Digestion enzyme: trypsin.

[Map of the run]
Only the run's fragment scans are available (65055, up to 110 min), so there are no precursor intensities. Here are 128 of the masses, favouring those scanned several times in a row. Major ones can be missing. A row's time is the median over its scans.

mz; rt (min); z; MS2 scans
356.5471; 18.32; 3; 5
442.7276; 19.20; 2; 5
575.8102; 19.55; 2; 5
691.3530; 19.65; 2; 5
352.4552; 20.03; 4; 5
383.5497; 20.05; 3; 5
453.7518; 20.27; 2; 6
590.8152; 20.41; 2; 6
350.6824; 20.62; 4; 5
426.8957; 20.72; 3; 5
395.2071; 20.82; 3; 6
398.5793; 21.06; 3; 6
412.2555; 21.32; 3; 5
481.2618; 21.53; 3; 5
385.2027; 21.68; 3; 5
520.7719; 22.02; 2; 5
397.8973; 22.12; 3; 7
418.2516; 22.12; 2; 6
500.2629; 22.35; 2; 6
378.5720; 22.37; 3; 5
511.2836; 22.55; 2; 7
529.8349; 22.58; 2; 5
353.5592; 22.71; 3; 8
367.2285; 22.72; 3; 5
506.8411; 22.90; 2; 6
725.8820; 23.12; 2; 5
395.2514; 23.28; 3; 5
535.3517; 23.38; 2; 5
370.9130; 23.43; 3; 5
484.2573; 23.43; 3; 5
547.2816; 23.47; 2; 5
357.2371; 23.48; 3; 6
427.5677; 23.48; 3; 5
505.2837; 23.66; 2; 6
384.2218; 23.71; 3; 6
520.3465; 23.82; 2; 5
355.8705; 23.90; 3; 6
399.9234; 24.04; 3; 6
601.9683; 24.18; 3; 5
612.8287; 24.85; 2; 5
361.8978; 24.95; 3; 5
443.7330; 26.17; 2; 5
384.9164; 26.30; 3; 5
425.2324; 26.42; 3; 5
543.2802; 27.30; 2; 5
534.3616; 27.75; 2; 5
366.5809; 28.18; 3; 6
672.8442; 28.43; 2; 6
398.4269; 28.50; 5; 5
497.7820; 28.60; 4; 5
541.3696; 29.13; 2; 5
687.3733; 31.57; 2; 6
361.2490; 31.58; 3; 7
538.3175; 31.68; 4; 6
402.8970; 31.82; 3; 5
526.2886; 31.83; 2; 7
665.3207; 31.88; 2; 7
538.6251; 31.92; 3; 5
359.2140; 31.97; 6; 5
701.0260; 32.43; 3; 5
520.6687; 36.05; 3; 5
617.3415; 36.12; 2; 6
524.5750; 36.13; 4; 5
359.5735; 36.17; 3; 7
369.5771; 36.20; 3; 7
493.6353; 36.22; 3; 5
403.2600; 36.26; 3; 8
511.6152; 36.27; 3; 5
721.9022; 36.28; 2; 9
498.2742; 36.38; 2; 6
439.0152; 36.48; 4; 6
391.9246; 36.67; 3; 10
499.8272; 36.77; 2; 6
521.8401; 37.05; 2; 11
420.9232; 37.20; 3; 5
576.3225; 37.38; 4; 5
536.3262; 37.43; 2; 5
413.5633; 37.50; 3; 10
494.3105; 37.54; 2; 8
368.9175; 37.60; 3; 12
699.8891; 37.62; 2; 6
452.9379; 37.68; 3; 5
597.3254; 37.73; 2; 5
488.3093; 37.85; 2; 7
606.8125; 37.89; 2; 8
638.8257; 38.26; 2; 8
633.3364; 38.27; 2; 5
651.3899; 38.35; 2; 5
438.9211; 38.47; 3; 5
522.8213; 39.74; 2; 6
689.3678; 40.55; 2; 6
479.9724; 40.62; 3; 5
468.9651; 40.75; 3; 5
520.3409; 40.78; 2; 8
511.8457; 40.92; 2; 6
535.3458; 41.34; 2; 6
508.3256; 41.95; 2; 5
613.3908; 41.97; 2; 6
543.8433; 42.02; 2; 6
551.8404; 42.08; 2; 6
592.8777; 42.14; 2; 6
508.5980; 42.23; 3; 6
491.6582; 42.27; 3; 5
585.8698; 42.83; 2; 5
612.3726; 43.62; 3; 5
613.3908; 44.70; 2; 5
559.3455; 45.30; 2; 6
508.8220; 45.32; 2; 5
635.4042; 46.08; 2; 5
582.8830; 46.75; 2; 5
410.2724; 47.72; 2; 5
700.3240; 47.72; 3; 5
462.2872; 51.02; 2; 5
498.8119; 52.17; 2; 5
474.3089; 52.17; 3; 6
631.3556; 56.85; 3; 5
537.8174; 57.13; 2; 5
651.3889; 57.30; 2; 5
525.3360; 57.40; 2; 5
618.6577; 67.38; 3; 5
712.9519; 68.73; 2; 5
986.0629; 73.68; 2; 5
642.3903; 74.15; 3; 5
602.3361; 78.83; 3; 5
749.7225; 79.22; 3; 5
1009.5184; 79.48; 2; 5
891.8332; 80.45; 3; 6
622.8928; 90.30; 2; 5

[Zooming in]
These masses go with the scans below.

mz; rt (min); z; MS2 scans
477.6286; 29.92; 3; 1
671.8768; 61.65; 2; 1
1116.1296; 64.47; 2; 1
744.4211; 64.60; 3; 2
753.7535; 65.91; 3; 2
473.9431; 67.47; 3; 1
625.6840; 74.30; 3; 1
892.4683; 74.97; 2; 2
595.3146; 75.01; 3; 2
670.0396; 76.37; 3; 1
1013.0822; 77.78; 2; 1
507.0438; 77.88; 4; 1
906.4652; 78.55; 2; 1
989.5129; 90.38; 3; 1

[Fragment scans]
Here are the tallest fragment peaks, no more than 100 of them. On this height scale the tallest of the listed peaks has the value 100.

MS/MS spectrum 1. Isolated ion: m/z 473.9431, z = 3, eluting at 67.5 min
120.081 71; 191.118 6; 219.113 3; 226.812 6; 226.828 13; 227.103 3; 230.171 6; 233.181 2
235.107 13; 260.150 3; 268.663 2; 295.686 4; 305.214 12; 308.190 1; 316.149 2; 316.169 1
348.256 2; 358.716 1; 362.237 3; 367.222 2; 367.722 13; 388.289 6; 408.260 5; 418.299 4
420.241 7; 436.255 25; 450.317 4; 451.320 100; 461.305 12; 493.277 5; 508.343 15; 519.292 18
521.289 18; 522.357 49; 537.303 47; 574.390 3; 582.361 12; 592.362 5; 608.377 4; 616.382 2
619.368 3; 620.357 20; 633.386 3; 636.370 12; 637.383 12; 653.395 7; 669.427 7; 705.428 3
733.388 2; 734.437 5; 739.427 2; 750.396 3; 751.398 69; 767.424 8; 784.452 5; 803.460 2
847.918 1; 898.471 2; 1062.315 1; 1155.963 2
Plausible peptides:
- [TMTpro]-MTVDFAK[TMTpro]: near certain, 99%
Peak labels:
mz,ion
451.32,y1
522.36,y2
669.43,y3
784.45,y4
436.26,b1
537.30,b2
636.37,b3
751.40,b4
898.47,b5
767.42,y4-NH3
519.29,b2-H2O
733.39,b4-H2O
408.26,a1
608.38,a3
191.12,internal FA-CO
219.11,internal FA
316.15,internal TVD
120.08,imm F
305.21,cleaved tag

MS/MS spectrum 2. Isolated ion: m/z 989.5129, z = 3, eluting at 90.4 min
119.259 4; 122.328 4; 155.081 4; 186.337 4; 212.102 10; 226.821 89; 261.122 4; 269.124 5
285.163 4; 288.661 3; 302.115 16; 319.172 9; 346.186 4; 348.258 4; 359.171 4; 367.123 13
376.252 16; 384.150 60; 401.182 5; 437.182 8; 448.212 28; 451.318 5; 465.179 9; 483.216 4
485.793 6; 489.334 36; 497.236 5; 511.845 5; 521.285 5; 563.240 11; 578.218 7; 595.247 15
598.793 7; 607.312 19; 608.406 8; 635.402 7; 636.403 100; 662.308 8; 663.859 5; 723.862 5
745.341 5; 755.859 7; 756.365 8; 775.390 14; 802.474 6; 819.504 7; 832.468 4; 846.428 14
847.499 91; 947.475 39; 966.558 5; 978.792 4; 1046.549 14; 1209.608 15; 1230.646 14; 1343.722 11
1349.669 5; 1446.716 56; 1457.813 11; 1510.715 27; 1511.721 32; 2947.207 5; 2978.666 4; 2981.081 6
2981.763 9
Plausible peptides:
- [TMTpro]-AIFPNPNGDLLPGM[Oxidation]YVTALVDEGSR: near certain, 99%
Peak labels:
mz,ion
319.17,y3
448.21,y4
563.24,y5
662.31,y6
775.39,y7
846.43,y8
947.48,y9
1046.55,y10
1209.61,y11
1510.72,y14
755.86,y14 2+
376.25,b1
489.33,b2
636.40,b3
847.50,b5
1230.65,b9
1343.72,b10
1349.67,y13-CH4SO
1446.72,y14-CH4SO
723.86,y14-CH4SO 2+
348.26,a1
608.41,a3
819.50,a5
155.08,internal PG
212.10,internal PN
269.12,internal PNG
302.12,internal PGM[Oxidation]
359.17,internal FPN
384.15,internal PNGD
465.18,internal PGM[Oxidation]Y
497.24,internal PNGDL
595.25,internal PNPNGD
756.37,y14 2+ isotope
1511.72,y14 isotope

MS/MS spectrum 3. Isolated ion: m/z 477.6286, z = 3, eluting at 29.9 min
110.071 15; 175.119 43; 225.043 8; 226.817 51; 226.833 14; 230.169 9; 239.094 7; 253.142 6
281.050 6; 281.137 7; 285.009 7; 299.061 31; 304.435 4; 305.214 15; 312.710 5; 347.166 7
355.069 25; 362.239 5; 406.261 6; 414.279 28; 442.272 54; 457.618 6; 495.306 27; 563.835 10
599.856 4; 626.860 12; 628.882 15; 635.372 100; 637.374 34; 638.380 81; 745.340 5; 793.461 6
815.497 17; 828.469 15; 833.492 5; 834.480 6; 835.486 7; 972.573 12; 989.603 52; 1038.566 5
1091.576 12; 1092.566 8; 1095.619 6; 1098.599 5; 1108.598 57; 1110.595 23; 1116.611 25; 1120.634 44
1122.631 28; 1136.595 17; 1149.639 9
Plausible peptides:
- [TMTpro]-HPLK[TMTpro]GDR: likely, 65%
- anything else: long shot, 35%
Peak labels:
mz,ion
175.12,y1
347.17,y3
989.60,y6
495.31,y6 2+
442.27,b1
628.88,b6 2+
972.57,y6-NH3
414.28,a1
815.50,internal PLK[TMTpro]GD
110.07,imm H
305.21,cleaved tag

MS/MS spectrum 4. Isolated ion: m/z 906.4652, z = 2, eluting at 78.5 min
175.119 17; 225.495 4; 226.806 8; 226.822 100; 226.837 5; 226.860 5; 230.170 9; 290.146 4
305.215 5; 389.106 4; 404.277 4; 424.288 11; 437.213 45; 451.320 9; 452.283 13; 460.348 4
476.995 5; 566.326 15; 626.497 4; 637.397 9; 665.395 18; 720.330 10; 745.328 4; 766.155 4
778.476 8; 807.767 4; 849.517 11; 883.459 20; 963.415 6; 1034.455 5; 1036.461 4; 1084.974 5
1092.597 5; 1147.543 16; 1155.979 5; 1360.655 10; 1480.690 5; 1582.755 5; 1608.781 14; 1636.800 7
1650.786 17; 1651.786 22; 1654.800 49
Plausible peptides:
- [TMTpro]-FNVLAS[Formyl]QPADFDR: very likely, 90%
Peak labels:
mz,ion
175.12,y1
290.15,y2
437.21,y3
720.33,y6
963.42,y8
1034.46,y9
1147.54,y10
1360.66,y12
452.28,b1
566.33,b2
665.40,b3
778.48,b4
849.52,b5
1092.60,b7
424.29,a1
637.40,a3
305.22,cleaved tag

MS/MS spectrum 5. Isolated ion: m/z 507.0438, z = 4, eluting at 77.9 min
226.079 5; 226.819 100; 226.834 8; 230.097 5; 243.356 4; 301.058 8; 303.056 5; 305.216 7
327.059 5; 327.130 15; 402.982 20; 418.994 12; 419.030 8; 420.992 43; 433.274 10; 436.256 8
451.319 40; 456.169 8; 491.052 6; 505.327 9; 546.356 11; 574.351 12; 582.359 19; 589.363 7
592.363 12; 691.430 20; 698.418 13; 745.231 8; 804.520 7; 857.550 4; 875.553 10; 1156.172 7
Plausible peptides:
- [TMTpro]-TVSVLALPNDEMK[TMTpro]: near certain, 99%
Peak labels:
mz,ion
451.32,y1
582.36,y2
505.33,b2
592.36,b3
691.43,b4
804.52,b5
875.55,b6
574.35,b3-H2O
327.13,internal PND
456.17,internal PNDE
305.22,cleaved tag

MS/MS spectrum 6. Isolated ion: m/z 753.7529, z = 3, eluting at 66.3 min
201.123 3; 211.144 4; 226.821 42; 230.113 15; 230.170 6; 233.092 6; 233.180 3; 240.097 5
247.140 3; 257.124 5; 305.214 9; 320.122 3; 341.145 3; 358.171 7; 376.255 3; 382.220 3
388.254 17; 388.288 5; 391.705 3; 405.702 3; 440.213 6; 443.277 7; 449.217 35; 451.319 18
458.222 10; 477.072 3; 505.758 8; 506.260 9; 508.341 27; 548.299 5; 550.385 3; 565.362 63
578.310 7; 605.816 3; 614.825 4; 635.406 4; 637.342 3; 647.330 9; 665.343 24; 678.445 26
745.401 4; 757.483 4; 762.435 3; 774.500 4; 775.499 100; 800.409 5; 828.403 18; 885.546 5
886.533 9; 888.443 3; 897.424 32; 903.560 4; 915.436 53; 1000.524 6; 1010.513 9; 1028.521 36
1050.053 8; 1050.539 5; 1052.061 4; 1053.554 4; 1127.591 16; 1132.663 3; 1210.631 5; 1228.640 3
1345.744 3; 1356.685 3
Plausible peptides:
- [TMTpro]-S[Formyl]TGSYSLVTQQPLGGK[TMTpro]: toss-up, 50%
- [TMTpro]-ST[Formyl]GSYSLVTQQPLGGK[TMTpro]: long shot, 35%
- anything else: long shot, 15%
Localization is not certain.
Peak labels for the leading candidate:
mz,ion
451.32,y1
508.34,y2
565.36,y3
678.45,y4
775.50,y5
388.25,y5 2+
903.56,y6
1132.66,y8
578.31,b3
665.34,b4
828.40,b5
915.44,b6
1028.52,b7
1127.59,b8
1228.64,b9
1356.69,b10
886.53,y6-NH3
647.33,b4-H2O
897.42,b6-H2O
1010.51,b7-H2O
1210.63,b9-H2O
800.41,a5
1000.52,a7
201.12,internal SL
211.14,internal PL
230.11,internal TQ
257.12,internal QQ
358.17,internal TQQ
305.21,cleaved tag

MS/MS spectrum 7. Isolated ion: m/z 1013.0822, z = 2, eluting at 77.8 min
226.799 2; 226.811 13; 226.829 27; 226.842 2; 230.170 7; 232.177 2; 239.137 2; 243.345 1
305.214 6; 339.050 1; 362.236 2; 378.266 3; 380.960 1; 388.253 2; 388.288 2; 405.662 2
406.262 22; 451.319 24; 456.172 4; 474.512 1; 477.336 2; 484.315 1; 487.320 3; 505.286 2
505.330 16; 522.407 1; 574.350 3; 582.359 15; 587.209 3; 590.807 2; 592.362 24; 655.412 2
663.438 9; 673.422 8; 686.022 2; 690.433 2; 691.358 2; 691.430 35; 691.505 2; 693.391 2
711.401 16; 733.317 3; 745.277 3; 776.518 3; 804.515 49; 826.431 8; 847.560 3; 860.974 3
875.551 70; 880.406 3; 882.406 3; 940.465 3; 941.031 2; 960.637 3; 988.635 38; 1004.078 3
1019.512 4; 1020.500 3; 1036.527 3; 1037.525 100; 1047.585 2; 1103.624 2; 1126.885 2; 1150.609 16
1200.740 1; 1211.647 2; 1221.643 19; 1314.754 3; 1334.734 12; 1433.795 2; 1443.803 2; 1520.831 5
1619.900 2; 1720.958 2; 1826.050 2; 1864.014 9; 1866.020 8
Same neutral mass as scan 5, in a different charge state and at about the same time. The peaks in common include scan 5's b2, b3, b4, b5, b6, y1 and y2.
Plausible peptides:
- [TMTpro]-TVSVLALPNDEMK[TMTpro]: near certain, 99%
Peak labels:
mz,ion
451.32,y1
582.36,y2
711.40,y3
826.43,y4
940.47,y5
1037.53,y6
1150.61,y7
1221.64,y8
1334.73,y9
1433.80,y10
1520.83,y11
1619.90,y12
406.26,b1
505.33,b2
592.36,b3
691.43,b4
804.52,b5
875.55,b6
988.64,b7
1314.75,b10
1443.80,b11
693.39,y3-H2O
1019.51,y6-H2O
1020.50,y6-NH3
487.32,b2-H2O
574.35,b3-H2O
673.42,b4-H2O
378.27,a1
477.34,a2
663.44,a4
776.52,a5
847.56,a6
960.64,a7
1004.08,parent-H2O 2+
456.17,internal PNDE
587.21,internal PNDEM
305.21,cleaved tag

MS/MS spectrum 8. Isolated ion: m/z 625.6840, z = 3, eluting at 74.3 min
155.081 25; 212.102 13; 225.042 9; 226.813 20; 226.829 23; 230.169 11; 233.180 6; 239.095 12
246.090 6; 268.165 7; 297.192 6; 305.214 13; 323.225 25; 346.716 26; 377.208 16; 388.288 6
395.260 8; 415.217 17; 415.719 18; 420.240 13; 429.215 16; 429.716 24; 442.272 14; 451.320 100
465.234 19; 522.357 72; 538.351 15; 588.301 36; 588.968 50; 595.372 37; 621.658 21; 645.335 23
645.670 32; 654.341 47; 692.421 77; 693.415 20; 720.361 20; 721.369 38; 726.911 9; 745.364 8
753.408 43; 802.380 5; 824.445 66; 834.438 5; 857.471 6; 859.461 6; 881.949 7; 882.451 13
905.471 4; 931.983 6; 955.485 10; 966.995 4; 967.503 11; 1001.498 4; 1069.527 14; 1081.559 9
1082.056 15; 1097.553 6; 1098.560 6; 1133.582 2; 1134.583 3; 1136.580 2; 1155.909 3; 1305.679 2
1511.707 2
Plausible peptides:
- [TMTpro]-DSFVAMNLPGSK[TMTpro] with an M+1 precursor: toss-up, 50%
- [TMTpro]-DSFVAMNIPGSK[TMTpro] with an M+1 precursor: toss-up, 50%
I/L variants: identical fragment masses.
Peak labels for the leading candidate:
mz,ion
451.32,y1
538.35,y2
595.37,y3
692.42,y4
346.72,y4 2+
420.24,b1
654.34,b3
753.41,b4
824.45,b5
955.49,b6
1069.53,b7
268.17,internal LPG
305.21,cleaved tag

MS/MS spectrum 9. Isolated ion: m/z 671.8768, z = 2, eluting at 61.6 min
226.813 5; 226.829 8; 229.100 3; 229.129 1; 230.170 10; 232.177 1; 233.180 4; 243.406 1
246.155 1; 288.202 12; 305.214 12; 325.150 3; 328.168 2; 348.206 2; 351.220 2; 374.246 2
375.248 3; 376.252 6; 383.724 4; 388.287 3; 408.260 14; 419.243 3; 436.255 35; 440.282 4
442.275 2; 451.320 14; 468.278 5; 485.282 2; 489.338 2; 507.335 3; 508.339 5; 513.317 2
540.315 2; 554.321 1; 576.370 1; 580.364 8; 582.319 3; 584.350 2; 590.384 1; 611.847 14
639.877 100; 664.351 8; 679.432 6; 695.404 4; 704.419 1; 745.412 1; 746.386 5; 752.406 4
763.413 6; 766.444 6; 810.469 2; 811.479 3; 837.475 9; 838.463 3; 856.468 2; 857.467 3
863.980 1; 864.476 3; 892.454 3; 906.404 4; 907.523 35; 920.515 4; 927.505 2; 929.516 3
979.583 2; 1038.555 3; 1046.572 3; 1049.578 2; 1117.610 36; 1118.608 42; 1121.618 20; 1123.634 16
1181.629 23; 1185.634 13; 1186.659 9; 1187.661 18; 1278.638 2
Plausible peptides:
- [TMTpro]-YNLAAM[Oxidation]IAR: very likely, 90%
Peak labels:
mz,ion
246.16,y2
468.28,b1
582.32,b2
695.40,b3
766.44,b4
837.48,b5
229.13,y2-NH3
442.28,y4-CH4SO
513.32,y5-CH4SO
584.35,y6-CH4SO
811.48,y8-CH4SO
920.52,b6-CH4SO
440.28,a1
554.32,a2
639.88,parent-CH4SO 2+
305.21,cleaved tag

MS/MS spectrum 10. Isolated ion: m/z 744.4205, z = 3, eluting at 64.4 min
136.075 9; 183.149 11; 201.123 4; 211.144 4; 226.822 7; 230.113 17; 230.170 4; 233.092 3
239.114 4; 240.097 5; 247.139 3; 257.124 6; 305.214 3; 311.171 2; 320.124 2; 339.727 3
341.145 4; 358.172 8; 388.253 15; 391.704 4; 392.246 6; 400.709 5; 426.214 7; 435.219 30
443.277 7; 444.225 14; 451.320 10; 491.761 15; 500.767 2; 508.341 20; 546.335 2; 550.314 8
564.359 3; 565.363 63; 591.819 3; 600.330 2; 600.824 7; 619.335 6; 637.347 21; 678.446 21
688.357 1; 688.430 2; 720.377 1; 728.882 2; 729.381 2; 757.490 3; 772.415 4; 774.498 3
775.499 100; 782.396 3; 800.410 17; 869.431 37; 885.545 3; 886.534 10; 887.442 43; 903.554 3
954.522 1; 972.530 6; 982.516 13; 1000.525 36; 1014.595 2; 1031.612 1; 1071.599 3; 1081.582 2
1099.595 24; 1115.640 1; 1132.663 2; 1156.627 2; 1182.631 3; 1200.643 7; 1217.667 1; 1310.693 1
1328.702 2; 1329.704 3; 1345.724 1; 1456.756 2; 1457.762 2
Plausible peptides:
- [TMTpro]-STGSYSLVTQQPLGGK[TMTpro]: near certain, 99%
Peak labels:
mz,ion
451.32,y1
508.34,y2
565.36,y3
678.45,y4
339.73,y4 2+
775.50,y5
388.25,y5 2+
903.55,y6
1031.61,y7
1132.66,y8
392.25,b1
550.31,b3
637.35,b4
800.41,b5
887.44,b6
1000.53,b7
1099.60,b8
1200.64,b9
1328.70,b10
1456.76,b11
886.53,y6-NH3
1014.60,y7-NH3
1115.64,y8-NH3
619.34,b4-H2O
782.40,b5-H2O
869.43,b6-H2O
982.52,b7-H2O
1081.58,b8-H2O
1182.63,b9-H2O
1310.69,b10-H2O
772.42,a5
972.53,a7
1071.60,a8
183.15,internal PL-CO
201.12,internal SL
211.14,internal PL
230.11,internal TQ
257.12,internal QQ
358.17,internal TQQ
136.08,imm Y
305.21,cleaved tag
1329.70,b10 isotope
1457.76,b11 isotope

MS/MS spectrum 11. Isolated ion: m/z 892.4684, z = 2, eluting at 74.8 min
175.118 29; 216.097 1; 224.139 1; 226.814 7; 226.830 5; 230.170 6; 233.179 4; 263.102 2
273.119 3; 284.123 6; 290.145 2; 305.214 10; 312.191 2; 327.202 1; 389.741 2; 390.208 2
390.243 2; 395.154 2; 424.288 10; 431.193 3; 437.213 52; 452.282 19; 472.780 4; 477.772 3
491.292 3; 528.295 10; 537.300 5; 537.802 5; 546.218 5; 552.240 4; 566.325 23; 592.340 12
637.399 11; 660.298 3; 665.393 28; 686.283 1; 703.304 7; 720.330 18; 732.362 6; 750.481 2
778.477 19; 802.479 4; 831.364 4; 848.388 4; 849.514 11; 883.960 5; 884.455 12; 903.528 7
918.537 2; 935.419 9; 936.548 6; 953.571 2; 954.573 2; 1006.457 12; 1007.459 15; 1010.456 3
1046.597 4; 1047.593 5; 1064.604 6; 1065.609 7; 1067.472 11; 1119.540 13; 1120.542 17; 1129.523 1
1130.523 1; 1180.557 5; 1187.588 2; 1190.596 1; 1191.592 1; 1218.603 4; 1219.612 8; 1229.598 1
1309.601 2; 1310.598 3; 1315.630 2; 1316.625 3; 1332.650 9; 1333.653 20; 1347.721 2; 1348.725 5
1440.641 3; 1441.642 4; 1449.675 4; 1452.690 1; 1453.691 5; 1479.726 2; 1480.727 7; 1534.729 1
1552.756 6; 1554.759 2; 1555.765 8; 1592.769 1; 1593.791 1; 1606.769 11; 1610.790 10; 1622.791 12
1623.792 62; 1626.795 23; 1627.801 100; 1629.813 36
Against scan 4, this peptide measures about 27.99 Da lighter. The peaks in common include that scan's b2, b3, b4, b5, y1, y2, y3 and y6. Moved by the same mass: that scan's b7 to 1064.60, y8 to 935.42, y9 to 1006.46, y10 to 1119.54, y12 to 1332.65.
Plausible peptides:
- [TMTpro]-FNVLASQPADFDR: near certain, 99%
Peak labels:
mz,ion
175.12,y1
290.15,y2
437.21,y3
552.24,y4
720.33,y6
848.39,y7
935.42,y8
1006.46,y9
1119.54,y10
1218.60,y11
1332.65,y12
452.28,b1
566.33,b2
665.39,b3
778.48,b4
849.51,b5
936.55,b6
1064.60,b7
1347.72,b10
273.12,y2-NH3
703.30,y6-NH3
831.36,y7-NH3
1315.63,y12-NH3
918.54,b6-H2O
1046.60,b7-H2O
424.29,a1
637.40,a3
750.48,a4
883.96,parent-NH3 2+
284.12,internal PAD
327.20,internal NVL
431.19,internal PADF
546.22,internal PADFD
305.21,cleaved tag
1007.46,y9 isotope
1047.59,b7-H2O isotope
1065.61,b7 isotope
1120.54,y10 isotope
1316.63,y12-NH3 isotope

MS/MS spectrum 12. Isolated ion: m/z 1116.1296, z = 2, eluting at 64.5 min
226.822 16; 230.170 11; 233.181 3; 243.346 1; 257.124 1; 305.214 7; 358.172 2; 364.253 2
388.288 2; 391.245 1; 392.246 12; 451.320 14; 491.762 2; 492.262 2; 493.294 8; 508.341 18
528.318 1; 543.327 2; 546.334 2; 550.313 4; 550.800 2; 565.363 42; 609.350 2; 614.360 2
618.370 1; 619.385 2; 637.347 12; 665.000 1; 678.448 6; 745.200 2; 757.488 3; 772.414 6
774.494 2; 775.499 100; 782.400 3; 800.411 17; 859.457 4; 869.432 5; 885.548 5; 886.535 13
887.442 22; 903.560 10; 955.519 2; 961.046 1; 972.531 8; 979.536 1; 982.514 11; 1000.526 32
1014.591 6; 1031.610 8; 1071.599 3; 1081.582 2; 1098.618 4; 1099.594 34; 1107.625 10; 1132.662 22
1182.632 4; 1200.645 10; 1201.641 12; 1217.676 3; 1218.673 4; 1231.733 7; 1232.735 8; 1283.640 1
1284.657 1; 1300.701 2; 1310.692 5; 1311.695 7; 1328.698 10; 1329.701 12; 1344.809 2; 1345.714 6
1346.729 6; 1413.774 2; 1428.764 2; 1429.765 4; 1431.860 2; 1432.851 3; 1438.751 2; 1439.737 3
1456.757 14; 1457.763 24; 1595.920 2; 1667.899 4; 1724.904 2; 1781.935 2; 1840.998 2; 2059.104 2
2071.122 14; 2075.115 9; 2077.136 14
Same neutral mass as scan 10, at another charge and at about the same time. Shared peaks include scan 10's y1, y2, y3, y4, y5, y6, y7 and y8.
Plausible peptides:
- [TMTpro]-STGSYSLVTQQPLGGK[TMTpro]: near certain, 99%
Peak labels:
mz,ion
451.32,y1
508.34,y2
565.36,y3
678.45,y4
775.50,y5
903.56,y6
1031.61,y7
1132.66,y8
1231.73,y9
1344.81,y10
392.25,b1
493.29,b2
550.31,b3
637.35,b4
800.41,b5
887.44,b6
1000.53,b7
1099.59,b8
1200.65,b9
1328.70,b10
1456.76,b11
886.54,y6-NH3
1014.59,y7-NH3
782.40,b5-H2O
869.43,b6-H2O
982.51,b7-H2O
1081.58,b8-H2O
1182.63,b9-H2O
1310.69,b10-H2O
1438.75,b11-H2O
1439.74,b11-NH3
364.25,a1
609.35,a4
772.41,a5
972.53,a7
1071.60,a8
1300.70,a10
1428.76,a11
1107.63,parent-NH3 2+
257.12,internal QQ
358.17,internal TQQ
305.21,cleaved tag
1201.64,b9 isotope
1232.74,y9 isotope
1311.70,b10-H2O isotope
1329.70,b10 isotope
1457.76,b11 isotope

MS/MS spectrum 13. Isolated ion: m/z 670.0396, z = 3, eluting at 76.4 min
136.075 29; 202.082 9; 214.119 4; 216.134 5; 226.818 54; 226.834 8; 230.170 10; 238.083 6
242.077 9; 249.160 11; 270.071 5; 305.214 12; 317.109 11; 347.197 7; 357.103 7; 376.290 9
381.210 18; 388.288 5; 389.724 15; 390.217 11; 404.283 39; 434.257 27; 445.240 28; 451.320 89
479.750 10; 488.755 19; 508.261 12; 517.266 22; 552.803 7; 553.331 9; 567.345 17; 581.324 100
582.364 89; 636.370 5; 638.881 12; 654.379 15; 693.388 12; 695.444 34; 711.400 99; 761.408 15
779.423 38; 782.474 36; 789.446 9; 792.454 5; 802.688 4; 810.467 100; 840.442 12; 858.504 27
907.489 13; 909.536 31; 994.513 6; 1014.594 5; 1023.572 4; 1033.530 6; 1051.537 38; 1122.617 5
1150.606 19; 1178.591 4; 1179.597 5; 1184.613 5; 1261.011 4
Plausible peptides:
- [TMTpro]-EFPTQSGVYLMK[TMTpro]: likely, 65%
- [TMTpro]-EFPTQSGVYIMK[TMTpro]: long shot, 35%
I/L variants: identical fragment masses.
Peak labels for the leading candidate:
mz,ion
451.32,y1
582.36,y2
695.44,y3
858.50,y4
1014.59,y6
434.26,b1
581.32,b2
779.42,b4
907.49,b5
994.51,b6
1051.54,b7
1150.61,b8
761.41,b4-H2O
1033.53,b7-H2O
553.33,a2
1122.62,a8
136.08,imm Y
305.21,cleaved tag

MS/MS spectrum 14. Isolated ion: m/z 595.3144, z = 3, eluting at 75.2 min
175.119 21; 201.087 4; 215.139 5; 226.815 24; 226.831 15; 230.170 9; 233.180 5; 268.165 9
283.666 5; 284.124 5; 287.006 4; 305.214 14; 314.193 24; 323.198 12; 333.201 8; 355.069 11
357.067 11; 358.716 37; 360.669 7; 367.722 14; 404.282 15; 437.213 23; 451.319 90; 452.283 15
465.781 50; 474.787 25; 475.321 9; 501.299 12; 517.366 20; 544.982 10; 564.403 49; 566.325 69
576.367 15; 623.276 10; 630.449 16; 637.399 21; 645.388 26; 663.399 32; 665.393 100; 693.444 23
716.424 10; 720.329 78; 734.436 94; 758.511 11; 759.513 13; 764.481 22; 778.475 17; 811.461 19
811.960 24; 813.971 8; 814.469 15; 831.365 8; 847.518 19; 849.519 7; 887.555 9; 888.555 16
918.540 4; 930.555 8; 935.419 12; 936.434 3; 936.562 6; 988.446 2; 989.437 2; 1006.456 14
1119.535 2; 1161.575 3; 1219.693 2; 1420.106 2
The same neutral mass as scan 11, in a different charge state and at about the same time. Recurring here: scan 11's b4, b5, y1, y3, y6, y8, y9 and y10.
Plausible peptides:
- [TMTpro]-FNVLASQPADFDR: near certain, 99%
Peak labels:
mz,ion
175.12,y1
437.21,y3
623.28,y5
720.33,y6
360.67,y6 2+
935.42,y8
1006.46,y9
1119.54,y10
452.28,b1
566.33,b2
665.39,b3
778.48,b4
849.52,b5
831.37,y7-NH3
988.45,y9-H2O
989.44,y9-NH3
918.54,b6-H2O
637.40,a3
284.12,internal PAD
305.21,cleaved tag

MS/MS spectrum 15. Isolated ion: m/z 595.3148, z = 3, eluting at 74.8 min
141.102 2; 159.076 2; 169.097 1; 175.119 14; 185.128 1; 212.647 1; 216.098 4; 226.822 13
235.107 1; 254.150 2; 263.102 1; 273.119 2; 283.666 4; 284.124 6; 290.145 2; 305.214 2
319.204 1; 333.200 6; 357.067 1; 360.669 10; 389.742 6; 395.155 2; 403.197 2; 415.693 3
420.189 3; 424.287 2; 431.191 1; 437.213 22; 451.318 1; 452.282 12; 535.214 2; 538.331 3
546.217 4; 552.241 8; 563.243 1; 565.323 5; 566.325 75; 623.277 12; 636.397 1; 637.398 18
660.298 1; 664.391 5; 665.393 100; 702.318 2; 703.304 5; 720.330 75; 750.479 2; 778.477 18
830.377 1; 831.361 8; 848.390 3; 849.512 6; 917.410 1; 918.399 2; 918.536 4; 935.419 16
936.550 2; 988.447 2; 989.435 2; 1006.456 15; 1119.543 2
Same neutral mass as scan 11, at another charge and at about the same time. Shared peaks include scan 11's y2, y3, y4, y6, y7, y8, y9 and y10.
Plausible peptides:
- [TMTpro]-FNVLASQPADFDR: near certain, 99%
Peak labels:
mz,ion
175.12,y1
290.15,y2
437.21,y3
552.24,y4
623.28,y5
720.33,y6
360.67,y6 2+
848.39,y7
935.42,y8
1006.46,y9
1119.54,y10
452.28,b1
566.33,b2
665.39,b3
778.48,b4
849.51,b5
936.55,b6
273.12,y2-NH3
420.19,y3-NH3
535.21,y4-NH3
702.32,y6-H2O
703.30,y6-NH3
830.38,y7-H2O
831.36,y7-NH3
415.69,y7-H2O 2+
917.41,y8-H2O
918.40,y8-NH3
988.45,y9-H2O
989.44,y9-NH3
918.54,b6-H2O
424.29,a1
538.33,a2
637.40,a3
750.48,a4
141.10,internal PA-CO
159.08,internal AS
169.10,internal PA
185.13,internal LA
216.10,internal SQ
235.11,internal DF-CO
263.10,internal DF
284.12,internal PAD
431.19,internal PADF
546.22,internal PADFD
305.21,cleaved tag

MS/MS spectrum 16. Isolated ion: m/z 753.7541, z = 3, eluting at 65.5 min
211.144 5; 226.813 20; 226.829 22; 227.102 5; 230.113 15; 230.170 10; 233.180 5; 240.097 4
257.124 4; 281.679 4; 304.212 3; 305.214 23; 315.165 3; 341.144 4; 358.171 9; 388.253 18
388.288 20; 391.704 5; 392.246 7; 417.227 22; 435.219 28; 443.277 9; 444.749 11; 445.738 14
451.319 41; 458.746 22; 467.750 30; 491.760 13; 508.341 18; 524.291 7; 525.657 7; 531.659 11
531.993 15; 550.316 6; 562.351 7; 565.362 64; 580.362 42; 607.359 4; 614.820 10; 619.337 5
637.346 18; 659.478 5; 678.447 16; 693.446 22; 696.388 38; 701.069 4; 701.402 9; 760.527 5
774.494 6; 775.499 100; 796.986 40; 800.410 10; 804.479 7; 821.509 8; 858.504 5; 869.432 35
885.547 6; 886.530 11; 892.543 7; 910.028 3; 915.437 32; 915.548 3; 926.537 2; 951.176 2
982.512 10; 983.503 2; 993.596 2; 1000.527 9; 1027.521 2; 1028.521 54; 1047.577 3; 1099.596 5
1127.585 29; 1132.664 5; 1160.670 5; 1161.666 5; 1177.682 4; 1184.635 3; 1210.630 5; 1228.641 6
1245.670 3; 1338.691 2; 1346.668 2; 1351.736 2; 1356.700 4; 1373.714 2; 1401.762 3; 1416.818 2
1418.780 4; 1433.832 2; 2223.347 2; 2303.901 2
Plausible peptides:
- [TMTpro]-STGSYSLVT[Formyl]QQPLGGK[TMTpro]: toss-up, 45%
- [TMTpro]-STGSYS[Formyl]LVTQQPLGGK[TMTpro]: toss-up, 40%
- anything else: long shot, 15%
Localization is not certain.
Peak labels for the leading candidate:
mz,ion
451.32,y1
508.34,y2
565.36,y3
678.45,y4
775.50,y5
388.25,y5 2+
1160.67,y8
392.25,b1
550.32,b3
637.35,b4
800.41,b5
1000.53,b7
1099.60,b8
1228.64,b9
1356.70,b10
886.53,y6-NH3
619.34,b4-H2O
869.43,b6-H2O
982.51,b7-H2O
1210.63,b9-H2O
1338.69,b10-H2O
305.21,cleaved tag
1161.67,y8 isotope

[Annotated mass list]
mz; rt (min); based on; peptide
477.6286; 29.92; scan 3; [TMTpro]-HPLK[TMTpro]GDR (uncertain)
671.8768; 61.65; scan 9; [TMTpro]-YNLAAM[Oxidation]IAR
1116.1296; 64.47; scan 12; [TMTpro]-STGSYSLVTQQPLGGK[TMTpro]
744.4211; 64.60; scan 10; [TMTpro]-STGSYSLVTQQPLGGK[TMTpro]
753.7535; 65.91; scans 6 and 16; [TMTpro]-S[Formyl]TGSYSLVTQQPLGGK[TMTpro] (site uncertain)
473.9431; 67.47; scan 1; [TMTpro]-MTVDFAK[TMTpro]
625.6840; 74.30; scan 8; [TMTpro]-DSFVAMNLPGSK[TMTpro] with an M+1 precursor (I or L uncertain)
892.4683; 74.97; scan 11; [TMTpro]-FNVLASQPADFDR
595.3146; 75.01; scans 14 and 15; [TMTpro]-FNVLASQPADFDR
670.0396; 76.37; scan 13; [TMTpro]-EFPTQSGVYLMK[TMTpro] (I or L uncertain)
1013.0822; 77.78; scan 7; [TMTpro]-TVSVLALPNDEMK[TMTpro]
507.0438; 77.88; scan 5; [TMTpro]-TVSVLALPNDEMK[TMTpro]
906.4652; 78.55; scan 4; [TMTpro]-FNVLAS[Formyl]QPADFDR
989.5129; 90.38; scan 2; [TMTpro]-AIFPNPNGDLLPGM[Oxidation]YVTALVDEGSR